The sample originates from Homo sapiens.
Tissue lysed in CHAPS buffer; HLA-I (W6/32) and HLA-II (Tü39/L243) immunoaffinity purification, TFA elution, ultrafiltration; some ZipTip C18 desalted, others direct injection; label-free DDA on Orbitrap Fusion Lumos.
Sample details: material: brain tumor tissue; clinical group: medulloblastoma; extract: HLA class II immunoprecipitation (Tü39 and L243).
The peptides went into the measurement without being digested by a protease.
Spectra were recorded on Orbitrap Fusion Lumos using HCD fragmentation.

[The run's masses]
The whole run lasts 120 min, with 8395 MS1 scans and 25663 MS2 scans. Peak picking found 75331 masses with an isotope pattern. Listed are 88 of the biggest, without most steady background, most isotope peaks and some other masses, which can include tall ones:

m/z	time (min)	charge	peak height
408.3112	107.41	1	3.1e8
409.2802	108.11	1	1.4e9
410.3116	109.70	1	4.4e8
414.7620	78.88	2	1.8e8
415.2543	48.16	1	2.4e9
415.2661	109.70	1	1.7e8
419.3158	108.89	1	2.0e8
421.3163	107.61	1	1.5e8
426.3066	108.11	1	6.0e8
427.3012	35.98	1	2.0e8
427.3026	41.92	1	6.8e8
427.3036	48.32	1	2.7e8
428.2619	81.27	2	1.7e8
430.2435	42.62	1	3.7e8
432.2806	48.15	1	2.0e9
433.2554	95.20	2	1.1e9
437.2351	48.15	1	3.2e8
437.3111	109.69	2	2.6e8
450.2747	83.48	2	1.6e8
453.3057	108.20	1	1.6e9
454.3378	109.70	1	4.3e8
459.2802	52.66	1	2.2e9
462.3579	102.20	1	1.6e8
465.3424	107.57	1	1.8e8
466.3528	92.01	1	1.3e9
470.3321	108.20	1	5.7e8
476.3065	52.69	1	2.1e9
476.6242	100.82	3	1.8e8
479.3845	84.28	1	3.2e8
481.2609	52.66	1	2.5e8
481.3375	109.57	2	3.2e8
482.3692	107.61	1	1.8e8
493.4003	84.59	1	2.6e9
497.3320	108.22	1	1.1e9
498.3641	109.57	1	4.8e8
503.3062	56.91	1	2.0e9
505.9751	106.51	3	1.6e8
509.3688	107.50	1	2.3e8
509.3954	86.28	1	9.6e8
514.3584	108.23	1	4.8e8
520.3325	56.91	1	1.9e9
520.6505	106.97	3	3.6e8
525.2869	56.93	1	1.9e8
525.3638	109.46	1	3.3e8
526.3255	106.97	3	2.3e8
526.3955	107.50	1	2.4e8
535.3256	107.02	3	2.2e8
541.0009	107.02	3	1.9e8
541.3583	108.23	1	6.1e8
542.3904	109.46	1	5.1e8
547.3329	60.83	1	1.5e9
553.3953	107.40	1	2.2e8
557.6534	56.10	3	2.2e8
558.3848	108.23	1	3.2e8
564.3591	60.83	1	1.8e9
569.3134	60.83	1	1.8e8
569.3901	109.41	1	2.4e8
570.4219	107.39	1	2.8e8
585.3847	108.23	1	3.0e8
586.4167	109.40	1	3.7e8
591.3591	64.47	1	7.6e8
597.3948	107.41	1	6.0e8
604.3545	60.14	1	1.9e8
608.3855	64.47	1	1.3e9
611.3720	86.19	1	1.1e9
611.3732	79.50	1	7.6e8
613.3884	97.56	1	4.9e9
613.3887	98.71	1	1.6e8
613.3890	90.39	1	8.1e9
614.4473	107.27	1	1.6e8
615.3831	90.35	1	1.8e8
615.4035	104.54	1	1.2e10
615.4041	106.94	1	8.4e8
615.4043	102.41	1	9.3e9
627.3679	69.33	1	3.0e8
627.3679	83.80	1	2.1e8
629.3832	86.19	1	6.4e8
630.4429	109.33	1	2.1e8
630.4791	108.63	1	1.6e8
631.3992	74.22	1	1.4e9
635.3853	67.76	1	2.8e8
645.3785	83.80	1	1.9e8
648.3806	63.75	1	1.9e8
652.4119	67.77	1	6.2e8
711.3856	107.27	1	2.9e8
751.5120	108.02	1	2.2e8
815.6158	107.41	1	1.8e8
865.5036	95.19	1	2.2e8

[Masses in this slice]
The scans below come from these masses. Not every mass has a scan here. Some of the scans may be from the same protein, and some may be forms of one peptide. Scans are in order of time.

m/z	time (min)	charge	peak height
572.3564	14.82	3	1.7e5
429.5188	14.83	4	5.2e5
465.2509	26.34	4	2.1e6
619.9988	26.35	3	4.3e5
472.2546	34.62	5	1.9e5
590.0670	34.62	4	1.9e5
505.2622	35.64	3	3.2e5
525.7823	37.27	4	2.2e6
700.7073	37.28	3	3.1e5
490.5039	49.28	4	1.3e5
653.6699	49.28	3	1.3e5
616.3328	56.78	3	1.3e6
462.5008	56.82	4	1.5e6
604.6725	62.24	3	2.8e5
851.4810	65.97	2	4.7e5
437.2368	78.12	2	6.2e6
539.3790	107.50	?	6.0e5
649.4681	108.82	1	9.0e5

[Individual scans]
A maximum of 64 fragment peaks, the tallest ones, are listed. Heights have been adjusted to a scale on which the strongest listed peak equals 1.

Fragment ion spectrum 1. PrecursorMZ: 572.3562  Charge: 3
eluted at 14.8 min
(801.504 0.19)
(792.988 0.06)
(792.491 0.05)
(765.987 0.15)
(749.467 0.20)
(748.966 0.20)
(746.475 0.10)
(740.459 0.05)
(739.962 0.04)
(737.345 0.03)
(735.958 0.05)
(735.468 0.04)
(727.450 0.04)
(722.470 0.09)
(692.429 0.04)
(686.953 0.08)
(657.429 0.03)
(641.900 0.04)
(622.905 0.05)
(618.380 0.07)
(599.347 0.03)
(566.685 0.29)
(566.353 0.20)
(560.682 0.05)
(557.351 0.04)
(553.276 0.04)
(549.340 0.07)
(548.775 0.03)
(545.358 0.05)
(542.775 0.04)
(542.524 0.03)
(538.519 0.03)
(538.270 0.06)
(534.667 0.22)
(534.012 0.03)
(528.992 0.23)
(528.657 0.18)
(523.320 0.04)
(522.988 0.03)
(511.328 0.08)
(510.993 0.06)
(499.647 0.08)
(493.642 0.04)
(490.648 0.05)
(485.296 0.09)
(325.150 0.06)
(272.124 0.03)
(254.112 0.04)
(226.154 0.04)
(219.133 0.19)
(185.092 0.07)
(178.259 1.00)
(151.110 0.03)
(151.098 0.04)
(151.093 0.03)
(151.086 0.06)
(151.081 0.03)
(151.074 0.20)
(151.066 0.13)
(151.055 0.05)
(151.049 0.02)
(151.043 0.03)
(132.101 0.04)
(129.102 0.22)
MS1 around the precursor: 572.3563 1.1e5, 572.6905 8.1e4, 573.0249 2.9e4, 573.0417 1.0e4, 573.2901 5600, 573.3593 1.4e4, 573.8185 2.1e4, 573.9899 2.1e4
Peak labels: y1 = 132.101, y2 = 219.133, y6 = 618.380, y7 = 746.475, y11^2+ = 622.905, y12^2+ = 686.953, y13^2+ = 722.470, y14^2+ = 765.987, y14^3+ = 510.993, y15^2+ = 801.504, b2 = 185.092, b3 = 272.124, b6 = 599.347, b7 = 727.450, b9^2+ = 485.296, b10^2+ = 549.340, b12^2+ = 641.900, b13^2+ = 692.429, b14^2+ = 748.966, y15-NH3^2+ = 792.988, b3-H2O = 254.112, b4-H2O = 325.150, b14-H2O^2+ = 739.962, b14-NH3^2+ = 740.459, p-H2O^3+ = 566.353, p-NH3^3+ = 566.685, y14^3+ isotope = 511.328, b14^2+ isotope = 749.467
Leading candidate: (+42.01)-AASAKKKNKKGKTISL - 99%

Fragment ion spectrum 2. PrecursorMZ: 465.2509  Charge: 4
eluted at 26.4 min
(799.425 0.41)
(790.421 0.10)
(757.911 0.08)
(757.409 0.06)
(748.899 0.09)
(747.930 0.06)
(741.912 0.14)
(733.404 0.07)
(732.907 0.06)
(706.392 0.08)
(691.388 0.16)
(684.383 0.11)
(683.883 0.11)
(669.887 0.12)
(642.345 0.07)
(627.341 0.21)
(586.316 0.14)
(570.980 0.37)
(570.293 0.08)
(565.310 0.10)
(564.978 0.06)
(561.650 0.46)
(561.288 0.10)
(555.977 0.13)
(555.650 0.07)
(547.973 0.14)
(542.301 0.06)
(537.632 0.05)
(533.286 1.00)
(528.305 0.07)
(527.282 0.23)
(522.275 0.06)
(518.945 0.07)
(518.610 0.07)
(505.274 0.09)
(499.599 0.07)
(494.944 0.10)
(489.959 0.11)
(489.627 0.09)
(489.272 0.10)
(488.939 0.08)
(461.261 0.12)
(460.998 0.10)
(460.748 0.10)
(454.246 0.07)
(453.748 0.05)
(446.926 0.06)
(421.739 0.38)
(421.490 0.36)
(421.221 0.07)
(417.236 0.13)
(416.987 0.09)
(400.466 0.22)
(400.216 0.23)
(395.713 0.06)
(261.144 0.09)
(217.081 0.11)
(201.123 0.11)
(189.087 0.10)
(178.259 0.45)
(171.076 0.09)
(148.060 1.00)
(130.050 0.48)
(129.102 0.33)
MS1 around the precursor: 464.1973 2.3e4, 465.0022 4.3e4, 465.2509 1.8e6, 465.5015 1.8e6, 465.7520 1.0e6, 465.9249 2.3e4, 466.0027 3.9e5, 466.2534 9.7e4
Peak labels: y1 = 148.060, y2 = 261.144, y12^2+ = 757.409, y12^3+ = 505.274, y13^3+ = 547.973, y14^3+ = 586.316, b2 = 217.081, b10^2+ = 642.345, b11^2+ = 706.392, b12^2+ = 741.912, b12^3+ = 494.944, b13^2+ = 799.425, b13^3+ = 533.286, b14^3+ = 570.980, y1-H2O = 130.050, y7-NH3^2+ = 400.216, y12-NH3^2+ = 748.899, b12-H2O^2+ = 732.907, b12-NH3^2+ = 733.404, b13-H2O^2+ = 790.421, a2 = 189.087, p-H2O^4+ = 460.748, p-NH3^4+ = 460.998, y12^2+ isotope = 757.911
Leading candidate: TDKHFREKLQKADIE - 99%

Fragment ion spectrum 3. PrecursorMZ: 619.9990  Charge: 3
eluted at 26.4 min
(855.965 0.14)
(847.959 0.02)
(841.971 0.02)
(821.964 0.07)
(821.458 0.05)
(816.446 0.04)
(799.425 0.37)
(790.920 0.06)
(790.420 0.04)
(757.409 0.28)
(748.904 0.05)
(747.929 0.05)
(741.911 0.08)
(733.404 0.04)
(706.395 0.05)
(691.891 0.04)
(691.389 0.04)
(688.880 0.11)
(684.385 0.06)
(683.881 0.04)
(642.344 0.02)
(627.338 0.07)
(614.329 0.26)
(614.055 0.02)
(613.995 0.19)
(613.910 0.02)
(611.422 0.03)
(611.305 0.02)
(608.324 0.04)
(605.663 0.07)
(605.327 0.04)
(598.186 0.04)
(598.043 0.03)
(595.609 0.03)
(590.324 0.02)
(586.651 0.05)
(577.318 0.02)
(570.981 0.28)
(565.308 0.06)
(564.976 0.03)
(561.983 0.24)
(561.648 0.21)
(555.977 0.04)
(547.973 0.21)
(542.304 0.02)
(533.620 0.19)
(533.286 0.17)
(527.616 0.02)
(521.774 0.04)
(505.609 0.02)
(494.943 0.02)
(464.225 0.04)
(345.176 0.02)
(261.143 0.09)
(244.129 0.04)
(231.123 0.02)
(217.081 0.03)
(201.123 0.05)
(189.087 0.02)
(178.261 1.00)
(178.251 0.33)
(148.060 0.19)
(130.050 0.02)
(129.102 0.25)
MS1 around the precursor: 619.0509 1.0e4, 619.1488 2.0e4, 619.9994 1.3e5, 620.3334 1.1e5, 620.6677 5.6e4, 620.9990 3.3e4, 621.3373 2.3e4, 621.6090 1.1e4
Same neutral mass as scan 2, in a different charge state and at about the same time. Shared peaks include that scan's b10^2+, b11^2+, b12^2+, b13^2+, y1, y2, y12^2+ and y13^3+.
Peak labels: y1 = 148.060, y2 = 261.143, y7 = 816.446, y11^2+ = 688.880, y12^2+ = 757.409, y13^2+ = 821.458, y13^3+ = 547.973, b2 = 217.081, b3 = 345.176, b8^2+ = 521.774, b10^2+ = 642.344, b11^2+ = 706.395, b12^2+ = 741.911, b13^2+ = 799.425, b14^2+ = 855.965, y1-H2O = 130.050, b4-H2O = 464.225, b12-NH3^2+ = 733.404, b13-H2O^2+ = 790.420, a2 = 189.087, p-H2O^3+ = 613.995, p-H2O^3+ isotope = 614.329, b13-H2O^2+ isotope = 790.920, y13^2+ isotope = 821.964
Leading candidate: TDKHFREKLQKADIE - 99%

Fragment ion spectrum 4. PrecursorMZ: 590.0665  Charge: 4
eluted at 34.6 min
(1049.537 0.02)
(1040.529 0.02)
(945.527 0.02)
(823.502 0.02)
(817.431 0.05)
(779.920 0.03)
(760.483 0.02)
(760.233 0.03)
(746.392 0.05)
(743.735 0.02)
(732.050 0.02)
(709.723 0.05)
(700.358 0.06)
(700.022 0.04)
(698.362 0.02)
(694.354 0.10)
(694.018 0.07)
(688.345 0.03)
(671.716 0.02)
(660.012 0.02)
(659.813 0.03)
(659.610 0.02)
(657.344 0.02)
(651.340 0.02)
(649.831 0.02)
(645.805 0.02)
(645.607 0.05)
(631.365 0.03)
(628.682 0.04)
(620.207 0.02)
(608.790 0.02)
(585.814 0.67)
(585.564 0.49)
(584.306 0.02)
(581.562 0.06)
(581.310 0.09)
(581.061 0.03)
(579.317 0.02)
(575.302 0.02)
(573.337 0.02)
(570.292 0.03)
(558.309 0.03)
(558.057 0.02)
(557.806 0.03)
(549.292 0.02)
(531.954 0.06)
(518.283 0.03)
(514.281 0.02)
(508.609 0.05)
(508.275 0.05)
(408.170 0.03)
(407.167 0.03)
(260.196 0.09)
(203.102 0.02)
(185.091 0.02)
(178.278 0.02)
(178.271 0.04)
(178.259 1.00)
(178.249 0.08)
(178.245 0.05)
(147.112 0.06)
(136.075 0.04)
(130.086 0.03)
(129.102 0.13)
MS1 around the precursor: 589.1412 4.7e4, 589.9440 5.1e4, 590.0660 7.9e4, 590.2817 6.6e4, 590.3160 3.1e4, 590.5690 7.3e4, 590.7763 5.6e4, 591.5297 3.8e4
Peak labels: y1 = 147.112, y2 = 260.196, y4 = 518.283, y5 = 631.365, y6 = 746.392, y7 = 817.431, y8 = 945.527, y15^3+ = 628.682, y17^3+ = 709.723, y18^4+ = 557.806, b12^3+ = 514.281, b17^2+ = 1049.537, b17^3+ = 700.022, y1-H2O = 129.102, y1-NH3 = 130.086, b11-NH3^2+ = 698.362, b17-H2O^2+ = 1040.529, a2 = 203.102, p-H2O^4+ = 585.564, p-NH3^4+ = 585.814, y18^4+ isotope = 558.057, y18^4+ 2nd isotope = 558.309, b17^3+ isotope = 700.358
Leading candidate: ETDKHFREKLQKADIEEIK - 98%

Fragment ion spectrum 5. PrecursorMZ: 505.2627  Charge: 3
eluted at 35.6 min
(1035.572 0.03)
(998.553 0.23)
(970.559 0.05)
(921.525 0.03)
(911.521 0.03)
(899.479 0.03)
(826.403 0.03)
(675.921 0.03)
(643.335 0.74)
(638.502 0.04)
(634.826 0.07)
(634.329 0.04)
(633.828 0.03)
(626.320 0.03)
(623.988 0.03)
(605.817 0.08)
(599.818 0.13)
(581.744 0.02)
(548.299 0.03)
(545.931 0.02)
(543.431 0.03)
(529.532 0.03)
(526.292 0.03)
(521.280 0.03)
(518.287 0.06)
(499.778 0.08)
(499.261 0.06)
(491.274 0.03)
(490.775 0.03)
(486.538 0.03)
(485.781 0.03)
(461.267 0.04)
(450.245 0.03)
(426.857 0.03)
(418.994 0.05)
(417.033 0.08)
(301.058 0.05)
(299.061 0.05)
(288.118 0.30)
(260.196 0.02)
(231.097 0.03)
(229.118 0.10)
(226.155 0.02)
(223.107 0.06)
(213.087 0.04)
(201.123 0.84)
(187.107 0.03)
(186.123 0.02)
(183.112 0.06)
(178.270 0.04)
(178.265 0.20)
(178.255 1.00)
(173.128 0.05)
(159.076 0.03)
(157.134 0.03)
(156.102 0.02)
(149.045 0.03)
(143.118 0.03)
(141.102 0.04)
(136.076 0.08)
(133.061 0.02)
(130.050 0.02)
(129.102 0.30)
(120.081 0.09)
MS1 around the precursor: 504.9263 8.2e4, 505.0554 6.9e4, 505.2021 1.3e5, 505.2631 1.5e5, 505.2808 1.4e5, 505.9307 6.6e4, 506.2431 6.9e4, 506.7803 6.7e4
Peak labels: y3 = 288.118, y8 = 921.525, y8^2+ = 461.267, y9 = 1035.572, y9^2+ = 518.287, y10^2+ = 599.818, y11^2+ = 643.335, b2 = 229.118, y11-H2O^2+ = 634.329, y11-NH3^2+ = 634.826, a2 = 201.123, p-H2O^3+ = 499.261, int(PD) = 213.087, imm Y = 136.076
Leading candidate: DLSYNHLRKVPDG - 90%

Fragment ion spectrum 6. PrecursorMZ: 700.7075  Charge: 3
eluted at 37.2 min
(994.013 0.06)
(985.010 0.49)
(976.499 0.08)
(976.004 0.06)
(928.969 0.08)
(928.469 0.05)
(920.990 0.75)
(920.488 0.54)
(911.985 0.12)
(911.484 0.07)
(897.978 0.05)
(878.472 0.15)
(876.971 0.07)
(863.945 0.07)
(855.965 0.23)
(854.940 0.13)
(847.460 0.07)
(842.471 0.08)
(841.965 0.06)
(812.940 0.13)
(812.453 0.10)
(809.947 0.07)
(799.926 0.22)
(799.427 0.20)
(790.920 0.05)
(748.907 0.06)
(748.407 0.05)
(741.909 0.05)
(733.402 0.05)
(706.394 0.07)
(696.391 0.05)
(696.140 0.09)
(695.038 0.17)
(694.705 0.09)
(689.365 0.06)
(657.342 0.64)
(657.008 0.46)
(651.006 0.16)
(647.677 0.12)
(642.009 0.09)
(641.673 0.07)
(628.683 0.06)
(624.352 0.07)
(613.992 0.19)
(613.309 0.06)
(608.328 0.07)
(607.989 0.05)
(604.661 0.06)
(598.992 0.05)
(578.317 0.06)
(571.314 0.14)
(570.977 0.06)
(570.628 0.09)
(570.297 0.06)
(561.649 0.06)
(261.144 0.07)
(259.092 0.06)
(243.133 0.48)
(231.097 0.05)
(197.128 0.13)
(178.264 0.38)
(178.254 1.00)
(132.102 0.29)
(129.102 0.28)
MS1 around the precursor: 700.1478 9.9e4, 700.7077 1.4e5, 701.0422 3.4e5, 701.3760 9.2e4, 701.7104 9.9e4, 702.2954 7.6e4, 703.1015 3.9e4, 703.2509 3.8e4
Compared with scan 3, the neutral mass is about 242.13 Da heavier. Shared peaks include scan 3's b11^2+, b12^2+, b13^2+ and b14^2+. Shifted by that mass, divided by the ion's charge: that scan's y11^2+ to 809.947 (y13^2+ here), y12^2+ to 878.472 (y14^2+ here), y13^3+ to 628.683 (y15^3+ here).
Peak labels: y1 = 132.102, y2 = 261.144, y13^2+ = 809.947, y14^2+ = 878.472, y15^3+ = 628.683, b9^2+ = 578.317, b11^2+ = 706.394, b12^2+ = 741.909, b13^2+ = 799.427, b14^2+ = 855.965, b15^2+ = 920.488, b16^2+ = 985.010, y2-H2O = 243.133, y8-NH3 = 928.469, b12-NH3^2+ = 733.402, b14-NH3^2+ = 847.460, b15-H2O^2+ = 911.484, b16-H2O^2+ = 976.004, b16-NH3^2+ = 976.499, p-H2O^3+ = 694.705, p-NH3^3+ = 695.038, b13^2+ isotope = 799.926, b15-H2O^2+ isotope = 911.985, b15^2+ isotope = 920.990
Leading candidate: TDKHFREKLQKADIEEI - 99%

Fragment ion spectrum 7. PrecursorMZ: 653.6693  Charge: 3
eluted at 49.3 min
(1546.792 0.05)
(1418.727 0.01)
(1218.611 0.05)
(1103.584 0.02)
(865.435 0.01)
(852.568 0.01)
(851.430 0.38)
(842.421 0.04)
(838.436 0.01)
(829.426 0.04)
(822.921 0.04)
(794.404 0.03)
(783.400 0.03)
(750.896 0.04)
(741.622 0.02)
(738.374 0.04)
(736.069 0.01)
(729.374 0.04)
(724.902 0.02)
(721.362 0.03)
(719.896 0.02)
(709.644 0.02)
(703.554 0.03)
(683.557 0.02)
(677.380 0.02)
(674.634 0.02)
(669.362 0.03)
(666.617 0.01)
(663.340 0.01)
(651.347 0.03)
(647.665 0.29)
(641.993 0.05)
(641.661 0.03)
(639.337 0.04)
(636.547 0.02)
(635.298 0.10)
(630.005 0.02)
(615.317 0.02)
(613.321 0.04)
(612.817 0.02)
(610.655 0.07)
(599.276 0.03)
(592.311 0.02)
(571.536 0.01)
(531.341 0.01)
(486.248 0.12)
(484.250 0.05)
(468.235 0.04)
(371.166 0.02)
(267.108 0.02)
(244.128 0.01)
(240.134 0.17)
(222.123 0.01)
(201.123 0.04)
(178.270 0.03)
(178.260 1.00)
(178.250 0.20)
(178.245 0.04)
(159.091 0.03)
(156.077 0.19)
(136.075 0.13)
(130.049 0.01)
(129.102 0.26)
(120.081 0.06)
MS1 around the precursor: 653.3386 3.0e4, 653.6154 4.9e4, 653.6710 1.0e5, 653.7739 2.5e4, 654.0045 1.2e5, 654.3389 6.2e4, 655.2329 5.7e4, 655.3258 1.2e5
Peak labels: y1 = 156.077, y3 = 371.166, y4 = 484.250, y5 = 599.276, y7 = 783.400, y11^2+ = 612.817, y12^2+ = 669.362, y13^2+ = 750.896, y14^2+ = 794.404, y15^2+ = 822.921, y16^2+ = 851.430, y17^3+ = 610.655, b14^2+ = 738.374, b16^2+ = 838.436, y2-NH3 = 267.108, y8-NH3 = 865.435, y16-H2O^2+ = 842.421, b2-H2O = 240.134, b12-H2O^2+ = 615.317, b14-H2O^2+ = 729.374, b16-H2O^2+ = 829.426, p-H2O^3+ = 647.665, imm Y = 136.075
Leading candidate: EKGGSYLGREVALDLSQH - 99%

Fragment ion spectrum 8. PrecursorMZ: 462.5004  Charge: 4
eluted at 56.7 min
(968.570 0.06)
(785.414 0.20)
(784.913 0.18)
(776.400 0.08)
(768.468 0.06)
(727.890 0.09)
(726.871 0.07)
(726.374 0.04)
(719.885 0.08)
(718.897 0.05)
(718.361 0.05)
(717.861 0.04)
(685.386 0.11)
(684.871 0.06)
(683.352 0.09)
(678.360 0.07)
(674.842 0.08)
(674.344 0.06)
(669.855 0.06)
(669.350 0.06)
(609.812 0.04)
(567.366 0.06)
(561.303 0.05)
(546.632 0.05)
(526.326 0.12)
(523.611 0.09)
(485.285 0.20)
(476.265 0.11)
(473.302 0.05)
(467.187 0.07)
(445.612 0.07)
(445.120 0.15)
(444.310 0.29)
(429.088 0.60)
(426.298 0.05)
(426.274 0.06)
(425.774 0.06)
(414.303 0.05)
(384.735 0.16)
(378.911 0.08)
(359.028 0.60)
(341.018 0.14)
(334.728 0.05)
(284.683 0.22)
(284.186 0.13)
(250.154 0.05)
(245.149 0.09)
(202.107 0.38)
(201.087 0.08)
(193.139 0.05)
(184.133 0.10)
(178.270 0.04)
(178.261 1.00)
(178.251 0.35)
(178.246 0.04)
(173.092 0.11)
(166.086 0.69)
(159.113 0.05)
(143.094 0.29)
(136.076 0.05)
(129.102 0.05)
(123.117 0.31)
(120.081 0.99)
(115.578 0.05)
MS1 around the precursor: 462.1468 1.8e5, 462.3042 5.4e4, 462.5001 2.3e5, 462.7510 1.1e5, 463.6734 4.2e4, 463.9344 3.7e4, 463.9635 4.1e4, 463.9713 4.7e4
Peak labels: y1 = 166.086, y6 = 726.374, b2 = 201.087, b4 = 467.187, b10^2+ = 561.303, b12^2+ = 678.360, b13^2+ = 727.890, b14^2+ = 784.913, b14^3+ = 523.611, b12-H2O^2+ = 669.350, b14-NH3^2+ = 776.400, a2 = 173.092, imm F = 120.081, b12-H2O^2+ isotope = 669.855, b14^2+ isotope = 785.414
Leading candidate: AEEHVRVTKAFSVNIF - 90%

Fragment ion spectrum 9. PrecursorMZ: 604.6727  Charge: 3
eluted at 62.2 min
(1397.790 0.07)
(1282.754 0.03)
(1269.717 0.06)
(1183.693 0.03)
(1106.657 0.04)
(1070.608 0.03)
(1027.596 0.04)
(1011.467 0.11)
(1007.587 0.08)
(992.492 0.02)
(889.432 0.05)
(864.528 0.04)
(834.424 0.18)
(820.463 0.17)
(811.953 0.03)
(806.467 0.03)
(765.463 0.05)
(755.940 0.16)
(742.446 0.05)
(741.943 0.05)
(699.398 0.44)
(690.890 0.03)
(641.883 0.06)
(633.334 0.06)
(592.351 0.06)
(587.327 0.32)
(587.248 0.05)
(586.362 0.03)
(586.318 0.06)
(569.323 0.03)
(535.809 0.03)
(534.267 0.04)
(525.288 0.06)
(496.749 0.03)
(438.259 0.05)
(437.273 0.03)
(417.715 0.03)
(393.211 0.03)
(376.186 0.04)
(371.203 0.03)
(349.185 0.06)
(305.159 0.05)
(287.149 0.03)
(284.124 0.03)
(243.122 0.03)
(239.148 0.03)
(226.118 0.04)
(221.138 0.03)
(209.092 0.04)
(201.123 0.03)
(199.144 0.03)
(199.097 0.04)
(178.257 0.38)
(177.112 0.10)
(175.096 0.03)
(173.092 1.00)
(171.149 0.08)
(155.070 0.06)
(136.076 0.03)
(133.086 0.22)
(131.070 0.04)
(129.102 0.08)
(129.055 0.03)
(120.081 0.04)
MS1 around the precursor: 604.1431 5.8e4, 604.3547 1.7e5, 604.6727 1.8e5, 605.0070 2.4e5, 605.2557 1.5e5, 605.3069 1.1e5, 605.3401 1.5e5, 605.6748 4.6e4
Peak labels: y2 = 173.092, b4 = 371.203, b5 = 534.267, b6 = 633.334, b10 = 1070.608, b10^2+ = 535.809, b11 = 1183.693, b11^2+ = 592.351, b12 = 1282.754, b12^2+ = 641.883, b13 = 1397.790, b13^2+ = 699.398, b14^2+ = 755.940, b15^2+ = 820.463, y3-H2O = 284.124, b13-NH3^2+ = 690.890, b15-NH3^2+ = 811.953, imm Y = 136.076
Leading candidate: AGNKYVPRAILVDLEPG - 99%

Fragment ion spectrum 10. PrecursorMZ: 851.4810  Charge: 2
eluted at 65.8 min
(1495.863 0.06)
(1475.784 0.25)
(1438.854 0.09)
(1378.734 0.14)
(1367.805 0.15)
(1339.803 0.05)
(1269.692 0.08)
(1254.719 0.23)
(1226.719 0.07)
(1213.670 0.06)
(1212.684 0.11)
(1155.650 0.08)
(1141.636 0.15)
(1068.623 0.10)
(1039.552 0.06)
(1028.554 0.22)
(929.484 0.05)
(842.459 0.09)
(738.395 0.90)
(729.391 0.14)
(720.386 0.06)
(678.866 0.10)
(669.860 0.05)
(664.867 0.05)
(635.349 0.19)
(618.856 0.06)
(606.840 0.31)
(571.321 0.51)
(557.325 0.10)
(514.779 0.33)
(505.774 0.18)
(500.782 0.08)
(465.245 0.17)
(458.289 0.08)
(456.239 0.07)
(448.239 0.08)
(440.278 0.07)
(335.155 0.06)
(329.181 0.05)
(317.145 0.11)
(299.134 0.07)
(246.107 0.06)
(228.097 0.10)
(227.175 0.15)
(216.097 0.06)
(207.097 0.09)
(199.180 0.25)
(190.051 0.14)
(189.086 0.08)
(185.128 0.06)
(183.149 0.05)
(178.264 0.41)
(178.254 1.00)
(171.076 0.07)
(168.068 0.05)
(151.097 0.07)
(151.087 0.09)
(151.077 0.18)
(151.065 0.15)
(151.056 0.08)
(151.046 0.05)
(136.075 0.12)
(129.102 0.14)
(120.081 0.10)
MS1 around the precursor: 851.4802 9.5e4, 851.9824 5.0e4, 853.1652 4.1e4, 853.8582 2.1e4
Peak labels: y2 = 207.097, y4 = 335.155, y5 = 448.239, y13 = 1378.734, y14 = 1475.784, y14^2+ = 738.395, b2 = 227.175, b9 = 1068.623, b10 = 1155.650, b11 = 1254.719, b12 = 1367.805, b14 = 1495.863, y2-H2O = 189.086, y3-H2O = 246.107, y4-H2O = 317.145, y14-H2O^2+ = 729.391, b11-H2O^2+ = 618.856, a2 = 199.180, a11 = 1226.719, a12 = 1339.803, int(AGS) = 216.097, int(QSI) = 329.181, imm Y = 136.075
Leading candidate: LLPPYRQSISVLAGST - 99%

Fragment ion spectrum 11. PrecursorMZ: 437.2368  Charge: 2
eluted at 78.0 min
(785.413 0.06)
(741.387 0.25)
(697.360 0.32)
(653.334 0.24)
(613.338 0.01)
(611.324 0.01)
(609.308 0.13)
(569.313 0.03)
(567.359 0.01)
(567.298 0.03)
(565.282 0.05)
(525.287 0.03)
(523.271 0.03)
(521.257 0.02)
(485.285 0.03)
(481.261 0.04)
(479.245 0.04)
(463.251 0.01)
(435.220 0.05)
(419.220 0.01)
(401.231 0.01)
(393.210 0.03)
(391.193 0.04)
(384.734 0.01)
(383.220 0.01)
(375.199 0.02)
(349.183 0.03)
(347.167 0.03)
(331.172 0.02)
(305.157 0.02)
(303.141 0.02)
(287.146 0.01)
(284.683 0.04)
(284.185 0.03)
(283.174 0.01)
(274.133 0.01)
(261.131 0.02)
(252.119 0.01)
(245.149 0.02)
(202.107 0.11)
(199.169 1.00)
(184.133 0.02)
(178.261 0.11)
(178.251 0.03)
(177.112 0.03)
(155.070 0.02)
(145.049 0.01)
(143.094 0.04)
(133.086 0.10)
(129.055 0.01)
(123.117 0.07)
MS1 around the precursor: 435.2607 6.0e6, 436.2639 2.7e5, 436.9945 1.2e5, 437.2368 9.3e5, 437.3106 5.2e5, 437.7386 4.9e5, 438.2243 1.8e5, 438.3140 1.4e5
Peak labels: nothing assigned
Leading candidate: no reliable match

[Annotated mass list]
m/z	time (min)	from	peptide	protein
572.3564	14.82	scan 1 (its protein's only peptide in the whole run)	(+42.01)-AASAKKKNKKGKTISL	EIF4B (rests on one peptide)
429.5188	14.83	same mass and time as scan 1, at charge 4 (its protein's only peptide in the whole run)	(+42.01)-AASAKKKNKKGKTISL	EIF4B (rests on one peptide)
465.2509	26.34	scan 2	TDKHFREKLQKADIE	NUCB2
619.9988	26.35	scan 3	TDKHFREKLQKADIE	NUCB2
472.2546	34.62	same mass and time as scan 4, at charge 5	ETDKHFREKLQKADIEEIK	NUCB2
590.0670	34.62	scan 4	ETDKHFREKLQKADIEEIK	NUCB2
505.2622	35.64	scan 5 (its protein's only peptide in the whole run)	DLSYNHLRKVPDG	FMOD (rests on one peptide)
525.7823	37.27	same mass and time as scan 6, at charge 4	TDKHFREKLQKADIEEI	NUCB2
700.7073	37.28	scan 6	TDKHFREKLQKADIEEI	NUCB2
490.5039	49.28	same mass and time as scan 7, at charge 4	EKGGSYLGREVALDLSQH	QSOX1
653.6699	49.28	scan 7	EKGGSYLGREVALDLSQH	QSOX1
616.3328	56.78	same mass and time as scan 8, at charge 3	AEEHVRVTKAFSVNIF	LAMP1
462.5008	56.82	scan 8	AEEHVRVTKAFSVNIF	LAMP1
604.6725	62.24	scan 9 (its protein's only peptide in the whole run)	AGNKYVPRAILVDLEPG	TUBB2A (rests on one peptide)
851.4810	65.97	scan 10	LLPPYRQSISVLAGST	TCN2
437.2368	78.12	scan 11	unknown	-
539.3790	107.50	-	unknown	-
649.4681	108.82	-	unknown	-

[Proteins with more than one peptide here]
- Scans 2, 3, 4 and 6: 3 peptides of Nucleobindin-2 (NUCB2, P80303). These scans cover residues 66-84 of its 420 residues.